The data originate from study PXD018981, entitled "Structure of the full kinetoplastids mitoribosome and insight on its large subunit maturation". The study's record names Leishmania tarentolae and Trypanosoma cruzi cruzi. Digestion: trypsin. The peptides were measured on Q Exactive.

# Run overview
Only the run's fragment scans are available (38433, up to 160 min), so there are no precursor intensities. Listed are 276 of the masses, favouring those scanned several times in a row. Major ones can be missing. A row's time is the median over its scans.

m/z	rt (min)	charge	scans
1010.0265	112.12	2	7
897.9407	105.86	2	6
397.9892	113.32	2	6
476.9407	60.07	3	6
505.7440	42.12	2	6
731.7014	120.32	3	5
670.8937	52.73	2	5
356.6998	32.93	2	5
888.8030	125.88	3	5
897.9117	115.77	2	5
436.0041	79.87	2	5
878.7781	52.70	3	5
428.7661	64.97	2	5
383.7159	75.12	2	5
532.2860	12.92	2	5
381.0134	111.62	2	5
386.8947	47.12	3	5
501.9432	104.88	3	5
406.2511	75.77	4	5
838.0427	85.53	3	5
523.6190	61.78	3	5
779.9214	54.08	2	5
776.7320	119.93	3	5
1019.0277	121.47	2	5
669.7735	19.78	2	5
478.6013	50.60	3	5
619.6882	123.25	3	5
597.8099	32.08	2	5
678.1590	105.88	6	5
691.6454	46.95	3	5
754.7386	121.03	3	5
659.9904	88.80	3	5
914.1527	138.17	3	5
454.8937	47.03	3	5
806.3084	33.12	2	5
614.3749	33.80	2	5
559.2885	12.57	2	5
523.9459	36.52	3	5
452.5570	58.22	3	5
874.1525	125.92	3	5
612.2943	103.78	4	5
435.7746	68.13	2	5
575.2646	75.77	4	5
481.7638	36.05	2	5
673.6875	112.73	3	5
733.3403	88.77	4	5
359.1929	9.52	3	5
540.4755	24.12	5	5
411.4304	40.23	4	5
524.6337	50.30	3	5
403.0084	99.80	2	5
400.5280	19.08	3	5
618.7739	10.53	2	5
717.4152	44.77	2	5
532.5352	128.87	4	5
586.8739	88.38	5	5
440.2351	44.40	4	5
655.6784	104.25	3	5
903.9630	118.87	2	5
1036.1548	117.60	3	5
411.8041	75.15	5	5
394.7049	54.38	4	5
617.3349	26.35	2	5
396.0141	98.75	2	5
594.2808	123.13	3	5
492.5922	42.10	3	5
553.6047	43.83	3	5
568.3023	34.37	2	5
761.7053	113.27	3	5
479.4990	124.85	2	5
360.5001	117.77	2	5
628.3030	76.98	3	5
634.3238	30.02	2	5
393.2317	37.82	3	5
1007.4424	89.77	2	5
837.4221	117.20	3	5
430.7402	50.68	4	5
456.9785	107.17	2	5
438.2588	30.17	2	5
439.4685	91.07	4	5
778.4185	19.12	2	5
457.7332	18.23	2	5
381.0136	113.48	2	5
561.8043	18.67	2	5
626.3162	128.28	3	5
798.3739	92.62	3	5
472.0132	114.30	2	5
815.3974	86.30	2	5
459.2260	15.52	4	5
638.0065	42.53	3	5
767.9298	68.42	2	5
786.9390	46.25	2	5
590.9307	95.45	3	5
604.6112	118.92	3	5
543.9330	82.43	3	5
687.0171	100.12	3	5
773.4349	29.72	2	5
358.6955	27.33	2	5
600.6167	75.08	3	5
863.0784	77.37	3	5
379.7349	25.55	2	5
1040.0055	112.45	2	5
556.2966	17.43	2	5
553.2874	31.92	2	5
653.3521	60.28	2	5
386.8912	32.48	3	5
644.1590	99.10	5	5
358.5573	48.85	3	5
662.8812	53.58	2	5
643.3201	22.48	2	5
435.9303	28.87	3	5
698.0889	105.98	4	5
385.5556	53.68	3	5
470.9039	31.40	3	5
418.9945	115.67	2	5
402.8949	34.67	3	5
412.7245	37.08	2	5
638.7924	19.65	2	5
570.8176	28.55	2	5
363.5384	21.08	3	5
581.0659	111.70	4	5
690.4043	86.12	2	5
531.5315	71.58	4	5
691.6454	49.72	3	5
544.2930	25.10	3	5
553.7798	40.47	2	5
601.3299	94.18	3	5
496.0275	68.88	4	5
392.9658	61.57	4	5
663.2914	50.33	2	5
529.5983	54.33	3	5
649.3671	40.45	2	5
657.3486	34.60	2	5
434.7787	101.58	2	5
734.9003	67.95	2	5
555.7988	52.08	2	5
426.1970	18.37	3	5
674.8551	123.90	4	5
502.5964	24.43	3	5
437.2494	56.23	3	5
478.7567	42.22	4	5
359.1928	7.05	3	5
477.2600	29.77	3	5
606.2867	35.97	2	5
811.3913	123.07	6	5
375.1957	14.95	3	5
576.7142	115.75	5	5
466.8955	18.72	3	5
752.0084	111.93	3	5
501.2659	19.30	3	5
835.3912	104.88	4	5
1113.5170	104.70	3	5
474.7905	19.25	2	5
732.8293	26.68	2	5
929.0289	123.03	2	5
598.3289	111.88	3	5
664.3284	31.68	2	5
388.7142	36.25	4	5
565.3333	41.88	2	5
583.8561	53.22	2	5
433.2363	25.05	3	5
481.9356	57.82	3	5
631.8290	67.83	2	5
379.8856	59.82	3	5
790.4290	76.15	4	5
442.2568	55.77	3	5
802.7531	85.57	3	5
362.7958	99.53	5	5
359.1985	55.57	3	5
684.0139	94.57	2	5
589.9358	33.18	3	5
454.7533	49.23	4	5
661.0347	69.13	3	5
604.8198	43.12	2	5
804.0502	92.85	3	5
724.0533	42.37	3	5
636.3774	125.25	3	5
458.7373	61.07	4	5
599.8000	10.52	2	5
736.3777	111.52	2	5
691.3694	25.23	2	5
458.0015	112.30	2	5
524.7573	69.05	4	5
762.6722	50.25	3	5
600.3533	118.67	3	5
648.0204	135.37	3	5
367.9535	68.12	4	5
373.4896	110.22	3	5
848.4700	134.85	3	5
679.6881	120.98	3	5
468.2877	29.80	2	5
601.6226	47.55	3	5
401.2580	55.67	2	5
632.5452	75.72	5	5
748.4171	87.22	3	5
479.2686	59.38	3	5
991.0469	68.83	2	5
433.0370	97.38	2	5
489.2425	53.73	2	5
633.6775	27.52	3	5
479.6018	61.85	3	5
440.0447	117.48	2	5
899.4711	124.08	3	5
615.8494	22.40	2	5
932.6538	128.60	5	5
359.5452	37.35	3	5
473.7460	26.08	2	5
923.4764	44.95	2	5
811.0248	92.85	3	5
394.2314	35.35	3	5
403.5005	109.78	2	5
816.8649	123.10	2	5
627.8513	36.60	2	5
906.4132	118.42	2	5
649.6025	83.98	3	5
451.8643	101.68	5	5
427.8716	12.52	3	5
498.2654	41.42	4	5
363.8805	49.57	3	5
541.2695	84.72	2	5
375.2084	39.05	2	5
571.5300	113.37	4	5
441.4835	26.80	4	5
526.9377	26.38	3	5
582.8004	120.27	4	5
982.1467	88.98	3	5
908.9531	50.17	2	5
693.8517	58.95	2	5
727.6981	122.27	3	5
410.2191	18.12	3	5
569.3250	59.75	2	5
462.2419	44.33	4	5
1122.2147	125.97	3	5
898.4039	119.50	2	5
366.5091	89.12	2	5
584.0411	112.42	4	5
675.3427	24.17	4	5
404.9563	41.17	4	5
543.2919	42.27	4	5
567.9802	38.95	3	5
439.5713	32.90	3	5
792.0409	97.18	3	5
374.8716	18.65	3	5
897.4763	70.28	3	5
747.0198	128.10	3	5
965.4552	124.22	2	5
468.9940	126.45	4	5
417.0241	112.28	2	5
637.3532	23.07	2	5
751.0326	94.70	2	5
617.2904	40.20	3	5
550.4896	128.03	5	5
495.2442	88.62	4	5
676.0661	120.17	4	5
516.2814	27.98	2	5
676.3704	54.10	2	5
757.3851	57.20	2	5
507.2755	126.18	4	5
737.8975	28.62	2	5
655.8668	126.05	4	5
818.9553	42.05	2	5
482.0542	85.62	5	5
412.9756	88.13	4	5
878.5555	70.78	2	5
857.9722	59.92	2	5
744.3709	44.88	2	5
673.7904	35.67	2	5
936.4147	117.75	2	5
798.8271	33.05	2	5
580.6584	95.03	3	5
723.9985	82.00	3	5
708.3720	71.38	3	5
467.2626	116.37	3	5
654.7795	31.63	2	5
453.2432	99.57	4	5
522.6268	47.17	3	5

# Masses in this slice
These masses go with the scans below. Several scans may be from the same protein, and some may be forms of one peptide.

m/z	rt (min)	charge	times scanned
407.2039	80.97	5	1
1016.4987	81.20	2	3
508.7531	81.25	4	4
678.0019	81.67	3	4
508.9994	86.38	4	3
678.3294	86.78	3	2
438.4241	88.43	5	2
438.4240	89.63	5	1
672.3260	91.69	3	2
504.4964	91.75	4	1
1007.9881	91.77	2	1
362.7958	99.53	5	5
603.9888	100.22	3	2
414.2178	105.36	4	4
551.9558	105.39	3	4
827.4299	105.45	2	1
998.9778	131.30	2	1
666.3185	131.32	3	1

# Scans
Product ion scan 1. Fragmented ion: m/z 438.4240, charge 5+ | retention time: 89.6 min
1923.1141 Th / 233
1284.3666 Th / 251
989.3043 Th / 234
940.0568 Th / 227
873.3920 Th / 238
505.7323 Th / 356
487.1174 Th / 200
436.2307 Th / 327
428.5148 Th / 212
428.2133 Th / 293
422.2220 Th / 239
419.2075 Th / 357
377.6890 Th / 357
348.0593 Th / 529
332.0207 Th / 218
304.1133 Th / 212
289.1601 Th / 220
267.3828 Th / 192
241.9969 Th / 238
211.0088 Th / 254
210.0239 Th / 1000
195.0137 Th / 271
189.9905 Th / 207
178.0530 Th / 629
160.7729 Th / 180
Assignment: RQHAFNTLPLHDANHFGGR [90%]
Source protein: Uncharacterized protein (C3747_66g48, A0A2V2WQ24, Trypanosoma cruzi)
Matched peaks:
  377.6890 b6²⁺
  505.7323 y9²⁺
  436.2307 y4
  428.2133 b7²⁺
  422.2220 b3
  873.3920 y8
  289.1601 y3

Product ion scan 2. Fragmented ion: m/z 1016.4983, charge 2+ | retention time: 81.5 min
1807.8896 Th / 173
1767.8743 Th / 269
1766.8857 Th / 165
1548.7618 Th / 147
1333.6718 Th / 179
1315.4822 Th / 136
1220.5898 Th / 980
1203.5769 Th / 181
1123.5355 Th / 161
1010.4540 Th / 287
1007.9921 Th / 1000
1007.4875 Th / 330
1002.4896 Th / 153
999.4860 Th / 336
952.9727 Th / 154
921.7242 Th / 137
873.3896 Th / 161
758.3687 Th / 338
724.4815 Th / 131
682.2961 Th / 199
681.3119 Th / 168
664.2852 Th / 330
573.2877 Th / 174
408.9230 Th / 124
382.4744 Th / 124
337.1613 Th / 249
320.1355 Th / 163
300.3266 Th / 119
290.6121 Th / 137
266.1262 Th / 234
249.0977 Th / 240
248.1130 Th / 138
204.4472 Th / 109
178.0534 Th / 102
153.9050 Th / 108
Assignment: QHAFNTLPLHDANHFGGR [99%]
Source protein: Uncharacterized protein (C3747_66g48, A0A2V2WQ24, Trypanosoma cruzi)
Matched peaks:
  1007.9921 precursor-NH3²⁺
  1220.5898 y11
  758.3687 y7
  1007.4875 precursor-H2O²⁺
  1010.4540 y9
  337.1613 b3
  249.0977 b2-NH3
  266.1262 b2
  682.2961 b6-NH3
  1333.6718 y12
  573.2877 y5
  681.3119 b6-H2O
  320.1355 b3-NH3
  873.3896 y8
  1123.5355 y10
  1548.7618 y14
  248.1130 b2-H2O

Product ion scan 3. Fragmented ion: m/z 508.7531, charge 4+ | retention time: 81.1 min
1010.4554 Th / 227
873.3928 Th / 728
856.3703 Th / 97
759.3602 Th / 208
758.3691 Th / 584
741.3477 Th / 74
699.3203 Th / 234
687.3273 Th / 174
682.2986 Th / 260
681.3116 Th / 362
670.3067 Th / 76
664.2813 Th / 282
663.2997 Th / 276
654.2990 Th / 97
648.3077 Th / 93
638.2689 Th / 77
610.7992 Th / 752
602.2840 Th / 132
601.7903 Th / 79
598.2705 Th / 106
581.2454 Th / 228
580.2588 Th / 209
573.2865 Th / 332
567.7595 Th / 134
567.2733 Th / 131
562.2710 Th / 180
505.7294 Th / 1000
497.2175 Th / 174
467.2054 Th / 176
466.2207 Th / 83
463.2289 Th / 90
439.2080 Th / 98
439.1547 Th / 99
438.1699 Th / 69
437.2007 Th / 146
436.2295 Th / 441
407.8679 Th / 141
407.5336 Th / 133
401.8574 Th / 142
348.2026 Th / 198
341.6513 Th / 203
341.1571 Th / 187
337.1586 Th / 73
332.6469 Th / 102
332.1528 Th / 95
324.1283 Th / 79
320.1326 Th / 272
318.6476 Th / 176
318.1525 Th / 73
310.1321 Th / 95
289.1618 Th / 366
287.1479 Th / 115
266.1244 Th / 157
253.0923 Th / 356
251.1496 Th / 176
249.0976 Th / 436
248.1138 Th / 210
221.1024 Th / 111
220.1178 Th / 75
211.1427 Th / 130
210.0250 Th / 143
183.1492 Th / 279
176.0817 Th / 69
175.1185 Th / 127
The same neutral mass as scan 2, in a different charge state and at about the same time. Shared peaks include scan 2's b2, b3, y5, y7, y8 and y9.
Assignment: QHAFNTLPLHDANHFGGR [99%]
Source protein: Uncharacterized protein (C3747_66g48, A0A2V2WQ24, Trypanosoma cruzi)
Matched peaks:
  505.7294 y9²⁺
  610.7992 y11²⁺
  873.3928 y8
  758.3691 y7
  436.2295 y4
  249.0976 b2-NH3
  289.1618 y3
  681.3116 b6-H2O
  253.0923 internal-HD
  573.2865 y5
  183.1492 internal-LP-CO
  320.1326 b3-NH3
  682.2986 b6-NH3
  699.3203 b6
  581.2454 b5-NH3
  1010.4554 y9
  248.1138 b2-H2O
  580.2588 b5-H2O
  341.6513 b6-NH3²⁺
  348.2026 internal-PLH
  341.1571 b6-H2O²⁺
  562.2710 y10²⁺
  467.2054 b4-NH3
  251.1496 internal-LH
  497.2175 y9-NH3²⁺
  687.3273 y6
  266.1244 b2
  437.2007 y8²⁺
  407.8679 y11³⁺ isotope
  407.5336 y11³⁺
  602.2840 y11-NH3²⁺
  211.1427 internal-LP
  175.1185 y1
  287.1479 y5²⁺
  598.2705 b5
  856.3703 y8-NH3
  648.3077 internal-PLHDAN
  463.2289 internal-PLHD
  466.2207 b4-H2O
  601.7903 y11-H2O²⁺
  324.1283 internal-HDA
  670.3067 y6-NH3
  741.3477 y7-NH3
  337.1586 b3
  438.1699 internal-HDAN

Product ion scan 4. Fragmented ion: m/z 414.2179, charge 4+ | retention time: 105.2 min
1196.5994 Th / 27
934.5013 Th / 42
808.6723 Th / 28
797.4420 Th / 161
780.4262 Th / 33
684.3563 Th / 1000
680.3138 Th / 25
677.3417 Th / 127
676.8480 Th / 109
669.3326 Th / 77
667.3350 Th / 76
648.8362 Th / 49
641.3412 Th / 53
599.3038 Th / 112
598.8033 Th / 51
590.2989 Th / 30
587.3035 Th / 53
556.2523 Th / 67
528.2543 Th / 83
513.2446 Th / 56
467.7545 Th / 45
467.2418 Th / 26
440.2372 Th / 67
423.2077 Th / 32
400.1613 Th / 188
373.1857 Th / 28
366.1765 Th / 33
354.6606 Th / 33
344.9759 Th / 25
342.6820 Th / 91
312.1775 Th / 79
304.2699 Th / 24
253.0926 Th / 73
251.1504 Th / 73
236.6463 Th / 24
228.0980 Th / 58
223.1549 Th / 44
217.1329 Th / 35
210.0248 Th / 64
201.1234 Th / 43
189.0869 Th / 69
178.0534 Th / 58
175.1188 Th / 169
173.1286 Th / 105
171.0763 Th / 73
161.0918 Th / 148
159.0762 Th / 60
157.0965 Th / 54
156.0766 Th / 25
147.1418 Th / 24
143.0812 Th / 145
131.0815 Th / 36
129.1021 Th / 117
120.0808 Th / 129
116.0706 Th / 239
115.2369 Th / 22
Assignment: ISTGVFDHLPFQHR [99%]
Source protein: Uncharacterized protein (C3747_66g48, A0A2V2WQ24, Trypanosoma cruzi)
Matched peaks:
  684.3563 y5
  400.1613 internal-FDH
  175.1188 y1
  797.4420 y6
  161.0918 internal-ST-CO
  120.0808 imm. F
  129.1021 internal-GV-CO
  676.8480 y11²⁺
  173.1286 a2
  342.6820 y5²⁺
  312.1775 y2
  667.3350 y5-NH3
  253.0926 internal-DH
  171.0763 internal-ST-H2O
  251.1504 internal-HL
  189.0869 internal-ST
  440.2372 y3
  159.0762 internal-TG
  513.2446 internal-FDHL
  157.0965 internal-GV
  587.3035 y4
  598.8033 y9²⁺
  467.7545 y7²⁺
  223.1549 internal-HL-CO
  201.1234 b2
  934.5013 y7
  131.0815 internal-TG-CO
  366.1765 internal-DHL
  423.2077 y3-NH3
  373.1857 internal-PFQ
  1196.5994 y9

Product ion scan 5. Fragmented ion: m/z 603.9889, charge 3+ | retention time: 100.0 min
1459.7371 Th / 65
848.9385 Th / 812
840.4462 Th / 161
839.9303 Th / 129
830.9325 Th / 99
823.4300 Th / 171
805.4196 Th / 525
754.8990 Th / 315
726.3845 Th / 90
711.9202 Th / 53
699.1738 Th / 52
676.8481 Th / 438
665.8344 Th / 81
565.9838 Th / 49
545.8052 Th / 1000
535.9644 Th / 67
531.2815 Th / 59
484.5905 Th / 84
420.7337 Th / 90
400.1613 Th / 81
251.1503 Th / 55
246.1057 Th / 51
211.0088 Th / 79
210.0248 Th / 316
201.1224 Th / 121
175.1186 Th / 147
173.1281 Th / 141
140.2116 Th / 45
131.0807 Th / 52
Compared with scan 4, this peptide measures about 156.10 Da heavier. The peaks in common include scan 4's b2 and y1. Shifted by that mass, divided by the ion's charge: that scan's y5 to 840.4462 (y6 here), y5²⁺ to 420.7337 (y6²⁺ here), y7²⁺ to 545.8052 (y8²⁺ here), y9²⁺ to 676.8481 (y10²⁺ here), y11²⁺ to 754.8990 (y12²⁺ here).
Assignment: ISTGVFDHLPFQHRR [99%]
Source protein: Uncharacterized protein (C3747_66g48, A0A2V2WQ24, Trypanosoma cruzi)
Matched peaks:
  545.8052 y8²⁺
  848.9385 y14²⁺
  805.4196 y13²⁺
  676.8481 y10²⁺
  754.8990 y12²⁺
  823.4300 y6-NH3
  840.4462 y6
  175.1186 y1
  173.1281 a2
  839.9303 y14-H2O²⁺
  201.1224 b2
  726.3845 y11²⁺
  420.7337 y6²⁺
  400.1613 internal-FDH
  251.1503 internal-HL
  246.1057 internal-STG

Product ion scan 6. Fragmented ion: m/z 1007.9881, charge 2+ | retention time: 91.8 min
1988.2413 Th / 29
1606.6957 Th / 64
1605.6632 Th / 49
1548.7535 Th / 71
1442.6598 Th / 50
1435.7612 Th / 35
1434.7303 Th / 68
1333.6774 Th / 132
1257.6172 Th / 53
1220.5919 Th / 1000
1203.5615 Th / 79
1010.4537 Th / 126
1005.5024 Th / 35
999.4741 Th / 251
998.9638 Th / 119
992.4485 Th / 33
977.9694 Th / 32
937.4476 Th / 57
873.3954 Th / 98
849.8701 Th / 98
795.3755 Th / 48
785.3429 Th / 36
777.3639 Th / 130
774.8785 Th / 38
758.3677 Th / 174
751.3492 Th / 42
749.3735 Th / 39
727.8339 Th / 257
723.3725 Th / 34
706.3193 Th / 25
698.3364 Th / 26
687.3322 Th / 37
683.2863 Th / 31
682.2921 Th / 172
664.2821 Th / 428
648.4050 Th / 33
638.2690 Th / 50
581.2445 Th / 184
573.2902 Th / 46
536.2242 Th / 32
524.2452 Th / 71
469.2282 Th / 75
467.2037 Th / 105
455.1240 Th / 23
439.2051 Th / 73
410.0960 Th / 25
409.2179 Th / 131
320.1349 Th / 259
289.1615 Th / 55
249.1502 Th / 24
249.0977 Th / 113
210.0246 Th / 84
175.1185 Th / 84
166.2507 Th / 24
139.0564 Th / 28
Against scan 2, this peptide measures about 17.02 Da lighter. Shared peaks include scan 2's y5, y7, y8, y9, y11, y12 and y14. Shifted by that mass: scan 2's b3 to 320.1349.
Assignment: (pyro)-QHAFNTLPLHDANHFGGR [99%]
Source protein: Uncharacterized protein (C3747_66g48, A0A2V2WQ24, Trypanosoma cruzi)
Matched peaks:
  1220.5919 y11
  664.2821 b6-H2O
  320.1349 b3
  999.4741 precursor-NH3²⁺
  581.2445 b5
  758.3677 y7
  682.2921 b6
  1333.6774 y12
  777.3639 b7-H2O
  1010.4537 y9
  249.0977 b2
  467.2037 b4
  873.3954 y8
  175.1185 y1
  1203.5615 y11-NH3
  439.2051 a4
  1548.7535 y14
  1434.7303 y13
  289.1615 y3
  795.3755 b7
  573.2902 y5
  774.8785 y14²⁺
  687.3322 y6
  1005.5024 b9
  992.4485 y9-H2O

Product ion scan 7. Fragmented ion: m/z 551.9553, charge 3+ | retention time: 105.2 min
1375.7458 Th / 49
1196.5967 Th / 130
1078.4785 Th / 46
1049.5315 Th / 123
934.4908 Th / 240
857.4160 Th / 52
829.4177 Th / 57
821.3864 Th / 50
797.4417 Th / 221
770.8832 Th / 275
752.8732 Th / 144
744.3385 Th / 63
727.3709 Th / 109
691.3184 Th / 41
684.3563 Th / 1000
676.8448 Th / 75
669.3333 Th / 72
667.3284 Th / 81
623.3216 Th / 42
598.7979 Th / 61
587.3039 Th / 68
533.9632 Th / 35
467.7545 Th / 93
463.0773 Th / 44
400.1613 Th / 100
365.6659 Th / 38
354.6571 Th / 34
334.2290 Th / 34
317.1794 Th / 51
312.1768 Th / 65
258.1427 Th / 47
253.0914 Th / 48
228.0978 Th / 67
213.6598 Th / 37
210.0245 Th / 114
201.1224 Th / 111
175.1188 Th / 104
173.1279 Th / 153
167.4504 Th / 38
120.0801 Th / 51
The same neutral mass as scan 4, in a different charge state and at about the same time. The peaks in common include scan 4's y4, y5, y6, y7, y7²⁺, y9, y9²⁺ and y11²⁺.
Assignment: ISTGVFDHLPFQHR [99%]
Source protein: Uncharacterized protein (C3747_66g48, A0A2V2WQ24, Trypanosoma cruzi)
Matched peaks:
  684.3563 y5
  770.8832 y13²⁺
  934.4908 y7
  797.4417 y6
  173.1279 a2
  1196.5967 y9
  1049.5315 y8
  201.1224 b2
  727.3709 y12²⁺
  175.1188 y1
  400.1613 internal-FDH
  467.7545 y7²⁺
  667.3284 y5-NH3
  676.8448 y11²⁺
  587.3039 y4
  312.1768 y2
  598.7979 y9²⁺
  829.4177 a8
  857.4160 b8
  120.0801 imm. F
  253.0914 internal-DH
  258.1427 internal-TGV

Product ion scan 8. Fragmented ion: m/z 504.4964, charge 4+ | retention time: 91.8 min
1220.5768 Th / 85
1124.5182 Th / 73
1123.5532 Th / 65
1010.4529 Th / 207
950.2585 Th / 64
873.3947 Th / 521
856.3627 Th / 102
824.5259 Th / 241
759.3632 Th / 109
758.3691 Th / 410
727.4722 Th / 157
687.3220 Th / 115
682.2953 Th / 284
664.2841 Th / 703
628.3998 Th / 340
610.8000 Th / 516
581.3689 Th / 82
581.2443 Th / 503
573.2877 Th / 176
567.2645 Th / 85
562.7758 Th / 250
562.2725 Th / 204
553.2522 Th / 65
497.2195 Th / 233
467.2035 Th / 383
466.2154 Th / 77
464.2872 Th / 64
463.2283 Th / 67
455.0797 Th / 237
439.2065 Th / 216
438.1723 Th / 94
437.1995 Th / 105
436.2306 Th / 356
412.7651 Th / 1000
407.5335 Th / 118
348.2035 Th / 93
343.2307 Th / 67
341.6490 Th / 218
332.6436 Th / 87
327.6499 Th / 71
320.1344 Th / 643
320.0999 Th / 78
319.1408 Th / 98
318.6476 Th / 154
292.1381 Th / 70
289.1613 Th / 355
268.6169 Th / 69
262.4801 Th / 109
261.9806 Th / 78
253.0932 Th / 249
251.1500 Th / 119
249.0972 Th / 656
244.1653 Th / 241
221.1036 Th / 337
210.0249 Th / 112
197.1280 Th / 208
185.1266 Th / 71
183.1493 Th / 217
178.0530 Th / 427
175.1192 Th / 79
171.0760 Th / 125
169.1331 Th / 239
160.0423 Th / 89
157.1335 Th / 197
Same neutral mass as scan 6, in a different charge state and at about the same time. Shared peaks include scan 6's y1, y3, y5, y6, y7, y8, y9 and y11.
Assignment: (pyro)-QHAFNTLPLHDANHFGGR [99%]
Source protein: Uncharacterized protein (C3747_66g48, A0A2V2WQ24, Trypanosoma cruzi)
Matched peaks:
  664.2841 b6-H2O
  249.0972 b2
  320.1344 b3
  873.3947 y8
  610.8000 y11²⁺
  581.2443 b5
  758.3691 y7
  467.2035 b4
  436.2306 y4
  289.1613 y3
  221.1036 a2
  682.2953 b6
  562.7758 b10-H2O²⁺
  253.0932 internal-HD
  497.2195 y9-NH3²⁺
  341.6490 b6²⁺
  439.2065 a4
  1010.4529 y9
  562.2725 y10²⁺
  573.2877 y5
  251.1500 internal-LH
  407.5335 y11³⁺
  687.3220 y6
  437.1995 y8²⁺
  856.3627 y8-NH3
  438.1723 internal-HDAN
  348.2035 internal-PLH
  332.6436 b6-H2O²⁺
  1220.5768 y11
  175.1192 y1
  292.1381 a3
  463.2283 internal-PLHD
  1123.5532 y10
  553.2522 a5
Probably mixed in: ALPVVSVVPK (2+), giving b2 185.1266, y2 244.1653, y3 343.2307, y6 628.3998, y7 727.4722, y8 824.5259

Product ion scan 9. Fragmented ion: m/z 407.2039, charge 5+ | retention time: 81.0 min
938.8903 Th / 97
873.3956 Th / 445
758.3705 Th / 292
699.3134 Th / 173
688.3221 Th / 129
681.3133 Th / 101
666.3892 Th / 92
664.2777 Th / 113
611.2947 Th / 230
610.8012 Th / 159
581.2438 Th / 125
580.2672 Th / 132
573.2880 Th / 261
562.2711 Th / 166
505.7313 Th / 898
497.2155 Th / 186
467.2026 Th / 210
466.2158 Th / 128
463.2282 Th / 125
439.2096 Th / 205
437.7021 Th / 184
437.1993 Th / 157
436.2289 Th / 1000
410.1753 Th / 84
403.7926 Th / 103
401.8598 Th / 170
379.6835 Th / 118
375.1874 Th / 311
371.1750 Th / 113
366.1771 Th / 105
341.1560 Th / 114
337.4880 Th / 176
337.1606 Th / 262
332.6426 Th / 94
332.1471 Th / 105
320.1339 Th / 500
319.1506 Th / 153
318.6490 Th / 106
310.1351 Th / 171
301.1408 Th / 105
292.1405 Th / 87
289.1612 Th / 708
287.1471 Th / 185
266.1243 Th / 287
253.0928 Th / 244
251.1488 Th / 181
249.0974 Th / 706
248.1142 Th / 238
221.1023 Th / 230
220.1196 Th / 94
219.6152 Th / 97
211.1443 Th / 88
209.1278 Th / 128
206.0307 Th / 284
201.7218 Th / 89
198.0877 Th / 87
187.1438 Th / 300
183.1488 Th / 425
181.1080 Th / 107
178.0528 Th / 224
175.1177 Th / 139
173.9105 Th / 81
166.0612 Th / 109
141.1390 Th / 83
The same neutral mass as scan 3, at another charge and at about the same time. Shared peaks include that scan's y5, y5²⁺, y7, y8, y8²⁺, y9²⁺, y10²⁺ and y11²⁺.
Assignment: QHAFNTLPLHDANHFGGR [99%]
Source protein: Uncharacterized protein (C3747_66g48, A0A2V2WQ24, Trypanosoma cruzi)
Matched peaks:
  436.2289 y4
  505.7313 y9²⁺
  289.1612 y3
  249.0974 b2-NH3
  320.1339 b3-NH3
  873.3956 y8
  183.1488 internal-LP-CO
  375.1874 y10³⁺
  758.3705 y7
  266.1243 b2
  337.1606 b3
  573.2880 y5
  253.0928 internal-HD
  248.1142 b2-H2O
  467.2026 b4-NH3
  497.2155 y9-NH3²⁺
  287.1471 y5²⁺
  251.1488 internal-LH
  337.4880 y9³⁺
  699.3134 b6
  562.2711 y10²⁺
  610.8012 y11²⁺
  437.1993 y8²⁺
  319.1506 b3-H2O
  175.1177 y1
  580.2672 b5-H2O
  466.2158 b4-H2O
  463.2282 internal-PLHD
  581.2438 b5-NH3
  379.6835 y7²⁺
  341.1560 b6-H2O²⁺
  371.1750 y7-NH3²⁺
  366.1771 internal-LHD
  403.7926 precursor-NH3⁵⁺
  681.3133 b6-H2O
  211.1443 internal-LP

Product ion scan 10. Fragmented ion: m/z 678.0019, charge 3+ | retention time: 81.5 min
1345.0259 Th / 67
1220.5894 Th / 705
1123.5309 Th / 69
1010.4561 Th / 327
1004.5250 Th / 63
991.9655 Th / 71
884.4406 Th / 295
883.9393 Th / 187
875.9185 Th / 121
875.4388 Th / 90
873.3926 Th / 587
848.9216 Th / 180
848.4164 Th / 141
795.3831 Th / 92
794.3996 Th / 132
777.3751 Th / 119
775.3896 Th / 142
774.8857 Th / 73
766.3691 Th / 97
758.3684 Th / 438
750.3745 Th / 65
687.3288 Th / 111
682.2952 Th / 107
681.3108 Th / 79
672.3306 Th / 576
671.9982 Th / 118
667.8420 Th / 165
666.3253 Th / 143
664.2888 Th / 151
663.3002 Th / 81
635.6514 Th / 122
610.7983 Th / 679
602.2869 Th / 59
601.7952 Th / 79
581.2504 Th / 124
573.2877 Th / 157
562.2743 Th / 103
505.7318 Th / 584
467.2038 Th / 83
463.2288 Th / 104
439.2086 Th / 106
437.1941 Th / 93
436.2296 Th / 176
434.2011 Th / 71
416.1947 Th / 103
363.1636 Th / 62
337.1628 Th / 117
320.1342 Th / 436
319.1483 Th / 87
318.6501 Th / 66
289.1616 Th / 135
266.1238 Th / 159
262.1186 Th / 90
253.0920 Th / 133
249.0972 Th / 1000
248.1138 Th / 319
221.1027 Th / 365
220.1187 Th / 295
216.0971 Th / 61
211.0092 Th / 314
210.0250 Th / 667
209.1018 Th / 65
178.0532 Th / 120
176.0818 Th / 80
Same neutral mass as scan 3, in a different charge state and at about the same time. Shared peaks include scan 3's y5, y6, y7, y8, y9, y9²⁺, y10²⁺ and y11²⁺.
Assignment: QHAFNTLPLHDANHFGGR [99%]
Source protein: Uncharacterized protein (C3747_66g48, A0A2V2WQ24, Trypanosoma cruzi)
Matched peaks:
  249.0972 b2-NH3
  1220.5894 y11
  610.7983 y11²⁺
  873.3926 y8
  505.7318 y9²⁺
  672.3306 precursor-NH3³⁺
  758.3684 y7
  320.1342 b3-NH3
  1010.4561 y9
  248.1138 b2-H2O
  884.4406 y16²⁺ isotope
  883.9393 y16²⁺
  848.9216 y15²⁺ isotope
  436.2296 y4
  266.1238 b2
  573.2877 y5
  848.4164 y15²⁺
  289.1616 y3
  253.0920 internal-HD
  794.3996 b7-H2O
  581.2504 b5-NH3
  671.9982 precursor-H2O³⁺
  337.1628 b3
  687.3288 y6
  682.2952 b6-NH3
  463.2288 internal-PLHD
  562.2743 y10²⁺
  766.3691 y14-NH3²⁺
  795.3831 b7-NH3
  262.1186 internal-FN
  319.1483 b3-H2O
  467.2038 b4-NH3
  601.7952 y11-H2O²⁺
  681.3108 b6-H2O
  774.8857 y14²⁺
  434.2011 internal-AFNT
  1123.5309 y10
  209.1018 internal-HA
  1004.5250 b9-H2O
  363.1636 internal-FNT
  216.0971 internal-NT
  602.2869 y11-NH3²⁺

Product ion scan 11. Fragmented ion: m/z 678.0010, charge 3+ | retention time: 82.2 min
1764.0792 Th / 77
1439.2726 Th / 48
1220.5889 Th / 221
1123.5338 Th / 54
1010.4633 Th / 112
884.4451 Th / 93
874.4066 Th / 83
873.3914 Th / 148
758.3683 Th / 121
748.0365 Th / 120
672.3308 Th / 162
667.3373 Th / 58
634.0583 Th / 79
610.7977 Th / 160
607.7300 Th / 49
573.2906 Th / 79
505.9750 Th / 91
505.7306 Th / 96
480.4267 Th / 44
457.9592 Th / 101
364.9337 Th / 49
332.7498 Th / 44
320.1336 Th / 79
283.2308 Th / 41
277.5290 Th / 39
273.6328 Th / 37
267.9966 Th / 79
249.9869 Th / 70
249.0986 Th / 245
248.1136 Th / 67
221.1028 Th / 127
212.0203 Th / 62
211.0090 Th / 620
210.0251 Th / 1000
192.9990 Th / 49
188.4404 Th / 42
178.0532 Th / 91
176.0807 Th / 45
Same neutral mass as scan 2, in a different charge state. Shared peaks include scan 2's y5, y7, y8, y9, y10 and y11.
Assignment: QHAFNTLPLHDANHFGGR [90%]
Source protein: Uncharacterized protein (C3747_66g48, A0A2V2WQ24, Trypanosoma cruzi)
Matched peaks:
  249.0986 b2-NH3
  1220.5889 y11
  672.3308 precursor-NH3³⁺
  610.7977 y11²⁺
  873.3914 y8
  758.3683 y7
  1010.4633 y9
  505.7306 y9²⁺
  573.2906 y5
  320.1336 b3-NH3
  248.1136 b2-H2O
  667.3373 y12²⁺
  1123.5338 y10

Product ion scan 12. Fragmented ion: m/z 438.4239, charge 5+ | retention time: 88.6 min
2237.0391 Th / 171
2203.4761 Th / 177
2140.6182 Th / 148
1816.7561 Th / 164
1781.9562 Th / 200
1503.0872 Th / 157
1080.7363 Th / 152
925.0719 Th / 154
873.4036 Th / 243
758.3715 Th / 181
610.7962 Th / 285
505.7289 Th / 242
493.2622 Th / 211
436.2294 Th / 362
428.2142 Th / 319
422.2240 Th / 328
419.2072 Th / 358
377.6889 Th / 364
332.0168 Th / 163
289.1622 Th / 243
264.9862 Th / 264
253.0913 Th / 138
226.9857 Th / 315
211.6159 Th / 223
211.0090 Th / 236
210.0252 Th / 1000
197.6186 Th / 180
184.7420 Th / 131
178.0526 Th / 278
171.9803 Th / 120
The same precursor as scan 1. Shared peaks include that scan's b3, b6²⁺, b7²⁺, y3, y4, y8 and y9²⁺.
Assignment: RQHAFNTLPLHDANHFGGR [99%]
Source protein: Uncharacterized protein (C3747_66g48, A0A2V2WQ24, Trypanosoma cruzi)
Matched peaks:
  377.6889 b6²⁺
  436.2294 y4
  419.2072 y4-NH3
  422.2240 b3
  428.2142 b7²⁺
  610.7962 y11²⁺
  289.1622 y3
  873.4036 y8
  505.7289 y9²⁺
  211.6159 b3²⁺
  493.2622 b4
  758.3715 y7
  253.0913 internal-HD

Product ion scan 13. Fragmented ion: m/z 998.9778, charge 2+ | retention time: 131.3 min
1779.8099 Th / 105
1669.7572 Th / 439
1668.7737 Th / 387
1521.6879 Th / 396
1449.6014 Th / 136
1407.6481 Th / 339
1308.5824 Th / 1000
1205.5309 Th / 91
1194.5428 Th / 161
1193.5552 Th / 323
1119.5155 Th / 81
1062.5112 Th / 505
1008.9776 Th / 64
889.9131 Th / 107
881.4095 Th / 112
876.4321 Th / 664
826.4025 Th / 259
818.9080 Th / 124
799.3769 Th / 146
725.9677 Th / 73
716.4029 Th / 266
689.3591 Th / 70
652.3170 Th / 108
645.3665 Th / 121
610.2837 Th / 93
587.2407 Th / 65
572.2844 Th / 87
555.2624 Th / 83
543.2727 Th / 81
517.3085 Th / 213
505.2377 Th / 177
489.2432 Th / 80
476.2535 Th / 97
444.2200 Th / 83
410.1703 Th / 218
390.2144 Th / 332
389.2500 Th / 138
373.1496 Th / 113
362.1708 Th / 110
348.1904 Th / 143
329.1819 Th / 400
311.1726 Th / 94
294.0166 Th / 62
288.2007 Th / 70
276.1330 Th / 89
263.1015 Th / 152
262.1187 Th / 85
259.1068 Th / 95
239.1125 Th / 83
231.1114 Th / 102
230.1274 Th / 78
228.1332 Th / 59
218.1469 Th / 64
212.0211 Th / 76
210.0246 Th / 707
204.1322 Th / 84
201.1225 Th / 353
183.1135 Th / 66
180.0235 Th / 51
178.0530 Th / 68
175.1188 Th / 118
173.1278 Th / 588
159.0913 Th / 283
Assignment: TVQFNVDMWC(cam)AQQTLR [90%]
Source protein: a variant or close relative of Uncharacterized protein (C3747_66g48, A0A2V2WQ24, Trypanosoma cruzi)
Matched peaks:
  1308.5824 y10
  876.4321 y7
  173.1278 a2
  1062.5112 y8
  329.1819 b3
  1521.6879 y12
  1668.7737 y13
  201.1225 b2
  1407.6481 y11
  1193.5552 y9
  159.0913 imm. W
  716.4029 y6
  517.3085 y4
  389.2500 y3
  645.3665 y5
  175.1188 y1
  889.9131 y14-H2O²⁺
  1779.8099 y14-NH3
  476.2535 b4
  311.1726 b3-H2O
  276.1330 internal-QF
  572.2844 b5-H2O
  262.1187 internal-FN
  489.2432 internal-VQFN
  288.2007 y2
  689.3591 b6
  183.1135 b2-H2O
  228.1332 internal-VQ

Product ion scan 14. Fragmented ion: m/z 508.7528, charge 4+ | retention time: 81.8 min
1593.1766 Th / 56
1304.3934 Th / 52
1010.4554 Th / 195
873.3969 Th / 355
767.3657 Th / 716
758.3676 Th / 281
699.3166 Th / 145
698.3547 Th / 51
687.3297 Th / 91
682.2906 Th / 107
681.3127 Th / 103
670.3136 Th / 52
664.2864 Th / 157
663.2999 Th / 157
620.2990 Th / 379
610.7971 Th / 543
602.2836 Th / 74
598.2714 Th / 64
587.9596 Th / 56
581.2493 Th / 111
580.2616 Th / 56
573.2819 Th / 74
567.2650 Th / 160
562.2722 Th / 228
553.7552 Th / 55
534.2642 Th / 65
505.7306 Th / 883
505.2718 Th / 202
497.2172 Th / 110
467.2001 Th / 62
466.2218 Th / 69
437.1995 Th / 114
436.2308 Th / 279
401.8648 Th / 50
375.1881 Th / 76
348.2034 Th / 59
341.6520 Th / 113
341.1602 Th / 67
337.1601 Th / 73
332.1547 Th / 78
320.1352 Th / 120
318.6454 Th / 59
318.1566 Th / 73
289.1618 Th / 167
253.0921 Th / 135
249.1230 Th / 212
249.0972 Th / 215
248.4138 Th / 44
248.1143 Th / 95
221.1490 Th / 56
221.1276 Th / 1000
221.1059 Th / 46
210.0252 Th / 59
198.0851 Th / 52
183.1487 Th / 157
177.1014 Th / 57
The same neutral mass as scan 2, in a different charge state and at about the same time. Recurring here: scan 2's b3, y5, y7, y8 and y9.
Assignment: QHAFNTLPLHDANHFGGR [99%]
Source protein: Uncharacterized protein (C3747_66g48, A0A2V2WQ24, Trypanosoma cruzi)
Matched peaks:
  505.7306 y9²⁺
  610.7971 y11²⁺
  873.3969 y8
  758.3676 y7
  436.2308 y4
  562.2722 y10²⁺
  249.0972 b2-NH3
  1010.4554 y9
  289.1618 y3
  699.3166 b6
  253.0921 internal-HD
  320.1352 b3-NH3
  437.1995 y8²⁺
  341.6520 b6-NH3²⁺
  581.2493 b5-NH3
  497.2172 y9-NH3²⁺
  682.2906 b6-NH3
  681.3127 b6-H2O
  248.1143 b2-H2O
  687.3297 y6
  375.1881 y10³⁺
  602.2836 y11-NH3²⁺
  573.2819 y5
  337.1601 b3
  466.2218 b4-H2O
  341.1602 b6-H2O²⁺
  534.2642 internal-PLHDA
  598.2714 b5
  467.2001 b4-NH3
  348.2034 internal-PLH
  580.2616 b5-H2O
  553.7552 y10-NH3²⁺
  670.3136 y6-NH3

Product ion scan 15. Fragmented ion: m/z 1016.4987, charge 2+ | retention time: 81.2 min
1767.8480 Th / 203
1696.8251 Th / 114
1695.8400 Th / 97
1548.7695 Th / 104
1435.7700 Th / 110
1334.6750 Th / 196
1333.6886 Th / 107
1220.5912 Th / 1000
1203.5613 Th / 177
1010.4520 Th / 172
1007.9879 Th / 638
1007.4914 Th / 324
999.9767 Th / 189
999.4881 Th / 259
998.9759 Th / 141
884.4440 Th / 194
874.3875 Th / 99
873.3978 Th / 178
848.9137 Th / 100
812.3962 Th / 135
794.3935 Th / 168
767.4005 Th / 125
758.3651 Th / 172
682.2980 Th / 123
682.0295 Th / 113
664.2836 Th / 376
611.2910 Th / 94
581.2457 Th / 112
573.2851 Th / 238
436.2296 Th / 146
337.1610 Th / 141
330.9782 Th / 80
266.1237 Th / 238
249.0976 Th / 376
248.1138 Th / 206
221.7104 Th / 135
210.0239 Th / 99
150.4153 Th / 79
Same neutral mass as scan 9, in a different charge state and at about the same time. Shared peaks include scan 9's b2, b3, y4, y5, y7 and y8.
Assignment: QHAFNTLPLHDANHFGGR [99%]
Source protein: Uncharacterized protein (C3747_66g48, A0A2V2WQ24, Trypanosoma cruzi)
Matched peaks:
  1220.5912 y11
  1007.9879 precursor-NH3²⁺
  249.0976 b2-NH3
  1007.4914 precursor-H2O²⁺
  573.2851 y5
  266.1237 b2
  248.1138 b2-H2O
  873.3978 y8
  1203.5613 y11-NH3
  758.3651 y7
  1010.4520 y9
  794.3935 b7-H2O
  436.2296 y4
  337.1610 b3
  812.3962 b7
  682.2980 b6-NH3
  581.2457 b5-NH3
  1333.6886 y12
  1548.7695 y14
  1695.8400 y15

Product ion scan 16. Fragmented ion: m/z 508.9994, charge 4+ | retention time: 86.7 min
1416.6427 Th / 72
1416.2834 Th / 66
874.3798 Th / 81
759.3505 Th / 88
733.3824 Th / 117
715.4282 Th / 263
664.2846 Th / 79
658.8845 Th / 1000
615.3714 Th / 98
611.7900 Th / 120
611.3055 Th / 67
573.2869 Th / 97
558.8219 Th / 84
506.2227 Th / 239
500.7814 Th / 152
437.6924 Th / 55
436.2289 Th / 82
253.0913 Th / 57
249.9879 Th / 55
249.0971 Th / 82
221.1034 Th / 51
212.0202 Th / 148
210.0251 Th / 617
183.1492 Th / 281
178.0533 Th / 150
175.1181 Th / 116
Compared with scan 10, this peptide measures about 0.98 Da heavier. Recurring here: scan 10's y4 and y5. Shifted by that mass, divided by the ion's charge: that scan's y7 to 759.3505, y8 to 874.3798, y9²⁺ to 506.2227.
Assignment: QHAFNTLPLHDAN(deam)HFGGR [85%]; else other [15%]
Source protein: Uncharacterized protein (C3747_66g48, A0A2V2WQ24, Trypanosoma cruzi)
Matched peaks:
  506.2227 y9²⁺
  175.1181 y1
  573.2869 y5
  759.3505 y7
  436.2289 y4
  249.0971 b2-NH3
  874.3798 y8
  437.6924 y8²⁺

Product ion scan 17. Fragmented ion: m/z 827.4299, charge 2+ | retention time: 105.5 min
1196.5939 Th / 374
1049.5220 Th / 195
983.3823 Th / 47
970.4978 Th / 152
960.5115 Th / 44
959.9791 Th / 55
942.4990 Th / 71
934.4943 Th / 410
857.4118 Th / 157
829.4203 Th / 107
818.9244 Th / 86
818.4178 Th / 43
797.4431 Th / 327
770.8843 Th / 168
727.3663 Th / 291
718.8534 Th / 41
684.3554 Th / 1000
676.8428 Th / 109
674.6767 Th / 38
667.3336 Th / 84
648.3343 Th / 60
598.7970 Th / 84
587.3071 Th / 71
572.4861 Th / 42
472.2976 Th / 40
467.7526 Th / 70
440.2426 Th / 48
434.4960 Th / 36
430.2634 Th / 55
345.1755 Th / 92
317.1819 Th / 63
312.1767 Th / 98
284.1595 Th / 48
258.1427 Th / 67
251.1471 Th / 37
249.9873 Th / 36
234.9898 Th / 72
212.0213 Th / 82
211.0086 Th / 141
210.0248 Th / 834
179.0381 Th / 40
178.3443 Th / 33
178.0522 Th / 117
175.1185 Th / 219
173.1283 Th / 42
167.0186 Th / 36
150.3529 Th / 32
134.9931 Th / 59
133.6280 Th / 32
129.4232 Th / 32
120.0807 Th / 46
Same neutral mass as scan 7, in a different charge state and at about the same time. Recurring here: that scan's y7, y7²⁺, y8, y9, y9²⁺, y11²⁺, y12²⁺ and y13²⁺.
Assignment: ISTGVFDHLPFQHR [99%]
Source protein: Uncharacterized protein (C3747_66g48, A0A2V2WQ24, Trypanosoma cruzi)
Matched peaks:
  684.3554 y5
  934.4943 y7
  1196.5939 y9
  797.4431 y6
  727.3663 y12²⁺
  175.1185 y1
  1049.5220 y8
  770.8843 y13²⁺
  857.4118 b8
  970.4978 b9
  676.8428 y11²⁺
  829.4203 a8
  312.1767 y2
  345.1755 internal-STGV
  598.7970 y9²⁺
  667.3336 y5-NH3
  587.3071 y4
  942.4990 a9
  467.7526 y7²⁺
  258.1427 internal-TGV
  648.3343 y10²⁺
  284.1595 b3-H2O
  120.0807 imm. F
  818.4178 precursor-H2O²⁺
  173.1283 a2
  718.8534 y12-NH3²⁺
  251.1471 internal-HL

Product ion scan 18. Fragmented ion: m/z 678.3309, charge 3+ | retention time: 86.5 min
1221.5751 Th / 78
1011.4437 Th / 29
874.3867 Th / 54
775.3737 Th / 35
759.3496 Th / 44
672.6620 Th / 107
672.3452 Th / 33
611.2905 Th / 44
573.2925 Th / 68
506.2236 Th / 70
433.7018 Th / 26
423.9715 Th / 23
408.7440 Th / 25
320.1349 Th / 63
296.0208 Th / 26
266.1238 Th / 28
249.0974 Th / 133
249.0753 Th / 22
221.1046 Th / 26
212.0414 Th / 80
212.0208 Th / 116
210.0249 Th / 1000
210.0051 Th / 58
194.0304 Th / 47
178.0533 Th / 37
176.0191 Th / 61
Same neutral mass as scan 16, in a different charge state and at about the same time. Recurring here: scan 16's y5, y7, y8 and y9²⁺.
Assignment: QHAFNTLPLHDAN(deam)HFGGR [85%]; else other [15%]
Source protein: Uncharacterized protein (C3747_66g48, A0A2V2WQ24, Trypanosoma cruzi)
Matched peaks:
  249.0974 b2-NH3
  672.6620 precursor-NH3³⁺
  1221.5751 y11
  506.2236 y9²⁺
  573.2925 y5
  320.1349 b3-NH3
  874.3867 y8
  759.3496 y7
  611.2905 y11²⁺
  775.3737 y14²⁺
  1011.4437 y9
  266.1238 b2

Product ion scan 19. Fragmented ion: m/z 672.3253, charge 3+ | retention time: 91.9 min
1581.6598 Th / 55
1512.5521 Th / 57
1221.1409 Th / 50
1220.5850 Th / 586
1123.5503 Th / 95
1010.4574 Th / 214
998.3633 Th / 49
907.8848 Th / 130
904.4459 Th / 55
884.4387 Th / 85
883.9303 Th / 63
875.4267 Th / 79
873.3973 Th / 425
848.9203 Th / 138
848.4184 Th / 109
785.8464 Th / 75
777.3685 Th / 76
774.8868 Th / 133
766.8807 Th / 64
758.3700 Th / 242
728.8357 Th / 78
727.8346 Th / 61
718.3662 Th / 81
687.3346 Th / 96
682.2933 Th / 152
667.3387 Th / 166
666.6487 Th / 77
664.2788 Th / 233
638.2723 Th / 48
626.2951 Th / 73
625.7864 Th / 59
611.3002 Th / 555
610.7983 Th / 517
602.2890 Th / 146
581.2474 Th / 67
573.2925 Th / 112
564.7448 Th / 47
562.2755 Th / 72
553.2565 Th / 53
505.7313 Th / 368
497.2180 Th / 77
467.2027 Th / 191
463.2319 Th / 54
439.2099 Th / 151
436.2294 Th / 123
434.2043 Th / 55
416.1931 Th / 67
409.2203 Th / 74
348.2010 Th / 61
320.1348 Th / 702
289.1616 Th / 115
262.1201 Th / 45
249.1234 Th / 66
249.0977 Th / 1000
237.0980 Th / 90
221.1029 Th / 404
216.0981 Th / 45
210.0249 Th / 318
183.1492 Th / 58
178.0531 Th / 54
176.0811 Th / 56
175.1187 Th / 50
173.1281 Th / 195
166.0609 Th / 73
Same neutral mass as scan 8, in a different charge state and at about the same time. Recurring here: that scan's y6, y7, y8, y9, y10, y10²⁺, y11 and y11²⁺.
Assignment: (pyro)-QHAFNTLPLHDANHFGGR [99%]
Source protein: Uncharacterized protein (C3747_66g48, A0A2V2WQ24, Trypanosoma cruzi)
Matched peaks:
  249.0977 b2
  320.1348 b3
  1220.5850 y11
  611.3002 y11²⁺ isotope
  610.7983 y11²⁺
  873.3973 y8
  221.1029 a2
  505.7313 y9²⁺
  758.3700 y7
  664.2788 b6-H2O
  1010.4574 y9
  467.2027 b4
  667.3387 y12²⁺
  682.2933 b6
  439.2099 a4
  602.2890 y11-NH3²⁺
  848.9203 y15²⁺ isotope
  774.8868 y14²⁺
  436.2294 y4
  289.1616 y3
  573.2925 y5
  848.4184 y15²⁺
  687.3346 y6
  1123.5503 y10
  884.4387 y16²⁺ isotope
  875.4267 y16-NH3²⁺
  497.2180 y9-NH3²⁺
  666.6487 precursor-NH3³⁺
  777.3685 b7-H2O
  562.2755 y10²⁺
  581.2474 b5
  883.9303 y16²⁺
  348.2010 internal-PLH
  434.2043 internal-AFNT
  463.2319 internal-PLHD
  175.1187 y1
  216.0981 internal-NT
  262.1201 internal-FN

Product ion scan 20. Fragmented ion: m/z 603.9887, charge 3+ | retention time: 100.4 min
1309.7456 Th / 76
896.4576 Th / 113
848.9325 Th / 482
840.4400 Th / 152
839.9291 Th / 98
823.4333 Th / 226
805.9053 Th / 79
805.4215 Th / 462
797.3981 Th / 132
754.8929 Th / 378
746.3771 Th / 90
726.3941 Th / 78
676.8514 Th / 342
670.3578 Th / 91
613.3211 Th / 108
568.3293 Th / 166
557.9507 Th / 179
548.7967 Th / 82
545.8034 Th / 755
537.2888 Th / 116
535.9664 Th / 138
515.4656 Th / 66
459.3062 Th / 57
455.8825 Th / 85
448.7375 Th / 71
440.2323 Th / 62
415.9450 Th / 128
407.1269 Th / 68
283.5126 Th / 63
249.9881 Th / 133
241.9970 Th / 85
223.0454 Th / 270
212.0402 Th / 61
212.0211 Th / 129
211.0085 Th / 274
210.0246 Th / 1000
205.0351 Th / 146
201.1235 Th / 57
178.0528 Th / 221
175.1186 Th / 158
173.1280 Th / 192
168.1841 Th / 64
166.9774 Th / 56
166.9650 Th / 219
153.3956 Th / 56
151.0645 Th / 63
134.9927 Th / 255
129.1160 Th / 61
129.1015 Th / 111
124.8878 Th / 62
Same precursor as scan 5 and at about the same time. Shared peaks include scan 5's b2, y1, y8²⁺, y10²⁺, y11²⁺, y12²⁺, y13²⁺ and y14²⁺.
Assignment: ISTGVFDHLPFQHRR [99%]
Source protein: Uncharacterized protein (C3747_66g48, A0A2V2WQ24, Trypanosoma cruzi)
Matched peaks:
  545.8034 y8²⁺
  848.9325 y14²⁺
  805.4215 y13²⁺
  754.8929 y12²⁺
  676.8514 y10²⁺
  823.4333 y6-NH3
  173.1280 a2
  175.1186 y1
  537.2888 y8-NH3²⁺
  839.9291 y14-H2O²⁺
  746.3771 y12-NH3²⁺
  726.3941 y11²⁺
  201.1235 b2

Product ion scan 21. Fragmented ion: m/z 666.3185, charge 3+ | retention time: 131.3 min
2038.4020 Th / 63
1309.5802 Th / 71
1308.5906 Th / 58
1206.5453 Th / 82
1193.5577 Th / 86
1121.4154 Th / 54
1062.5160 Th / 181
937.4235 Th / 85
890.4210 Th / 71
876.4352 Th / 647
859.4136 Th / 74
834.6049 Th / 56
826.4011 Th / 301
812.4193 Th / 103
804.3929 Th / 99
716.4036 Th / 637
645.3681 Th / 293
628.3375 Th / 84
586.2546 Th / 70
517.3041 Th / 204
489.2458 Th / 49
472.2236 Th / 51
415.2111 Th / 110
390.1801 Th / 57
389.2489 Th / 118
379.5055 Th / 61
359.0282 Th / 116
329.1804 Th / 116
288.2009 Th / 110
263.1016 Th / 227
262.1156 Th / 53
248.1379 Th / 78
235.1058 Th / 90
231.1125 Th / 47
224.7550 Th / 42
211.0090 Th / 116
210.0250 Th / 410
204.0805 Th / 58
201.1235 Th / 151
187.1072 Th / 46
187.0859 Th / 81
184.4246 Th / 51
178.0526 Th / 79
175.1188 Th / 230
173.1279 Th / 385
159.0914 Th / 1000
The same neutral mass as scan 13, at another charge and at about the same time. Shared peaks include that scan's y3, y4, y5, y6, y7, y8, y9 and y10.
Assignment: TVQFNVDMWC(cam)AQQTLR [99%]
Source protein: a variant or close relative of Uncharacterized protein (C3747_66g48, A0A2V2WQ24, Trypanosoma cruzi)
Matched peaks:
  159.0914 imm. W
  876.4352 y7
  716.4036 y6
  173.1279 a2
  645.3681 y5
  175.1188 y1
  517.3041 y4
  1062.5160 y8
  201.1235 b2
  389.2489 y3
  329.1804 b3
  288.2009 y2
  804.3929 b7
  1193.5577 y9
  628.3375 y5-NH3
  859.4136 y7-NH3
  1308.5906 y10
  390.1801 internal-QFN
  489.2458 internal-VQFN

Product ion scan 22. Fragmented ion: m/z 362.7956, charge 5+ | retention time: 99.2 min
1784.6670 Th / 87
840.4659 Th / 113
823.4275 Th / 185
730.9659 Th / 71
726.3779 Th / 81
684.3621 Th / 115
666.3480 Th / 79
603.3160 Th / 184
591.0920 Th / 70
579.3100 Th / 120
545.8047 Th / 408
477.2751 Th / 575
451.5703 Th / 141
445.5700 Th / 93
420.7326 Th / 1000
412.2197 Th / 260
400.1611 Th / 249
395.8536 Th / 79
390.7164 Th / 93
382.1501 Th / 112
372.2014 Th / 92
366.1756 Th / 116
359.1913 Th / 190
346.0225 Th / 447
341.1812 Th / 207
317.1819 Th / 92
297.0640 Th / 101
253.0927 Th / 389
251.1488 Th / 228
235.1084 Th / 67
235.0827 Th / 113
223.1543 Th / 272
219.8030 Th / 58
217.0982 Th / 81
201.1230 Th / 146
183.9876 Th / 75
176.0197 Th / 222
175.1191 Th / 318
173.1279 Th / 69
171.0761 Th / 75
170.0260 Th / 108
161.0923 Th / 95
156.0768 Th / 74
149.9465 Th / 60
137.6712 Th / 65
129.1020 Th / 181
The same neutral mass as scan 20, at another charge. Shared peaks include scan 20's b2, y1, y8²⁺ and y11²⁺.
Assignment: ISTGVFDHLPFQHRR [99%]
Source protein: Uncharacterized protein (C3747_66g48, A0A2V2WQ24, Trypanosoma cruzi)
Matched peaks:
  420.7326 y6²⁺
  477.2751 y7²⁺
  545.8047 y8²⁺
  253.0927 internal-DH
  175.1191 y1
  223.1543 internal-HL-CO
  412.2197 y6-NH3²⁺
  400.1611 internal-FDH
  251.1488 internal-HL
  341.1812 b4-H2O
  359.1913 b4
  823.4275 y6-NH3
  603.3160 y9²⁺
  201.1230 b2
  451.5703 y10³⁺
  579.3100 y4-NH3
  366.1756 internal-DHL
  840.4659 y6
  372.2014 y5²⁺
  726.3779 y11²⁺
  666.3480 internal-PFQHR
  173.1279 a2

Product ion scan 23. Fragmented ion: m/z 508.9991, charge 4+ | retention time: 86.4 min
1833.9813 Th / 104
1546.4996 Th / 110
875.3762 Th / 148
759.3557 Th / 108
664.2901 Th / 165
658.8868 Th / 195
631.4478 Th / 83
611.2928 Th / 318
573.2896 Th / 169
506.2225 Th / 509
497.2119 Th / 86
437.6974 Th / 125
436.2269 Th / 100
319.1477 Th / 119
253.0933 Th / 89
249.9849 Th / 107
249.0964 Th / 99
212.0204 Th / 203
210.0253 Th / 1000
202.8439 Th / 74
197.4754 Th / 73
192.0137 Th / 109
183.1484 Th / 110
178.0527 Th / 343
The same precursor as scan 16 and at about the same time. The peaks in common include that scan's y4, y5, y7, y8²⁺ and y9²⁺.
Assignment: QHAFNTLPLHDAN(deam)HFGGR [90%]
Source protein: Uncharacterized protein (C3747_66g48, A0A2V2WQ24, Trypanosoma cruzi)
Matched peaks:
  506.2225 y9²⁺
  611.2928 y11²⁺
  573.2896 y5
  437.6974 y8²⁺
  319.1477 b3-H2O
  759.3557 y7
  436.2269 y4
  249.0964 b2-NH3
  497.2119 y9-H2O²⁺

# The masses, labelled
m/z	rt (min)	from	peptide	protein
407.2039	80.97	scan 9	QHAFNTLPLHDANHFGGR	Uncharacterized protein (A0A2V2WQ24)
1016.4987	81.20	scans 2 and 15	QHAFNTLPLHDANHFGGR	Uncharacterized protein (A0A2V2WQ24)
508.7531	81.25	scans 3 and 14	QHAFNTLPLHDANHFGGR	Uncharacterized protein (A0A2V2WQ24)
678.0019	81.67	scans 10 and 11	QHAFNTLPLHDANHFGGR	Uncharacterized protein (A0A2V2WQ24)
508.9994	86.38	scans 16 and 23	QHAFNTLPLHDAN(deam)HFGGR	Uncharacterized protein (A0A2V2WQ24)
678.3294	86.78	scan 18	QHAFNTLPLHDAN(deam)HFGGR	Uncharacterized protein (A0A2V2WQ24)
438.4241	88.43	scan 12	RQHAFNTLPLHDANHFGGR	Uncharacterized protein (A0A2V2WQ24)
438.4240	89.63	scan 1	RQHAFNTLPLHDANHFGGR	Uncharacterized protein (A0A2V2WQ24)
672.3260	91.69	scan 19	(pyro)-QHAFNTLPLHDANHFGGR	Uncharacterized protein (A0A2V2WQ24)
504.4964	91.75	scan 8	(pyro)-QHAFNTLPLHDANHFGGR	Uncharacterized protein (A0A2V2WQ24)
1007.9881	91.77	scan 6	(pyro)-QHAFNTLPLHDANHFGGR	Uncharacterized protein (A0A2V2WQ24)
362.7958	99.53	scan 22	ISTGVFDHLPFQHRR	Uncharacterized protein (A0A2V2WQ24)
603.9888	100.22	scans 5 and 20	ISTGVFDHLPFQHRR	Uncharacterized protein (A0A2V2WQ24)
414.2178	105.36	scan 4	ISTGVFDHLPFQHR	Uncharacterized protein (A0A2V2WQ24)
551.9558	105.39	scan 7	ISTGVFDHLPFQHR	Uncharacterized protein (A0A2V2WQ24)
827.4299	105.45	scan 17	ISTGVFDHLPFQHR	Uncharacterized protein (A0A2V2WQ24)
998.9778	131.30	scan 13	TVQFNVDMWC(cam)AQQTLR	a variant or close relative of Uncharacterized protein (A0A2V2WQ24)
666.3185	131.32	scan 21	TVQFNVDMWC(cam)AQQTLR	a variant or close relative of Uncharacterized protein (A0A2V2WQ24)

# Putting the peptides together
- Scans 1, 2, 3, 4, 5, 6, 7, 8, 9, 10, 11, 12, 13, 14, 15, 16, 17, 18, 19, 20, 21, 22 and 23: 5 peptides of Uncharacterized protein (C3747_66g48, A0A2V2WQ24, Trypanosoma cruzi) or of its close relatives.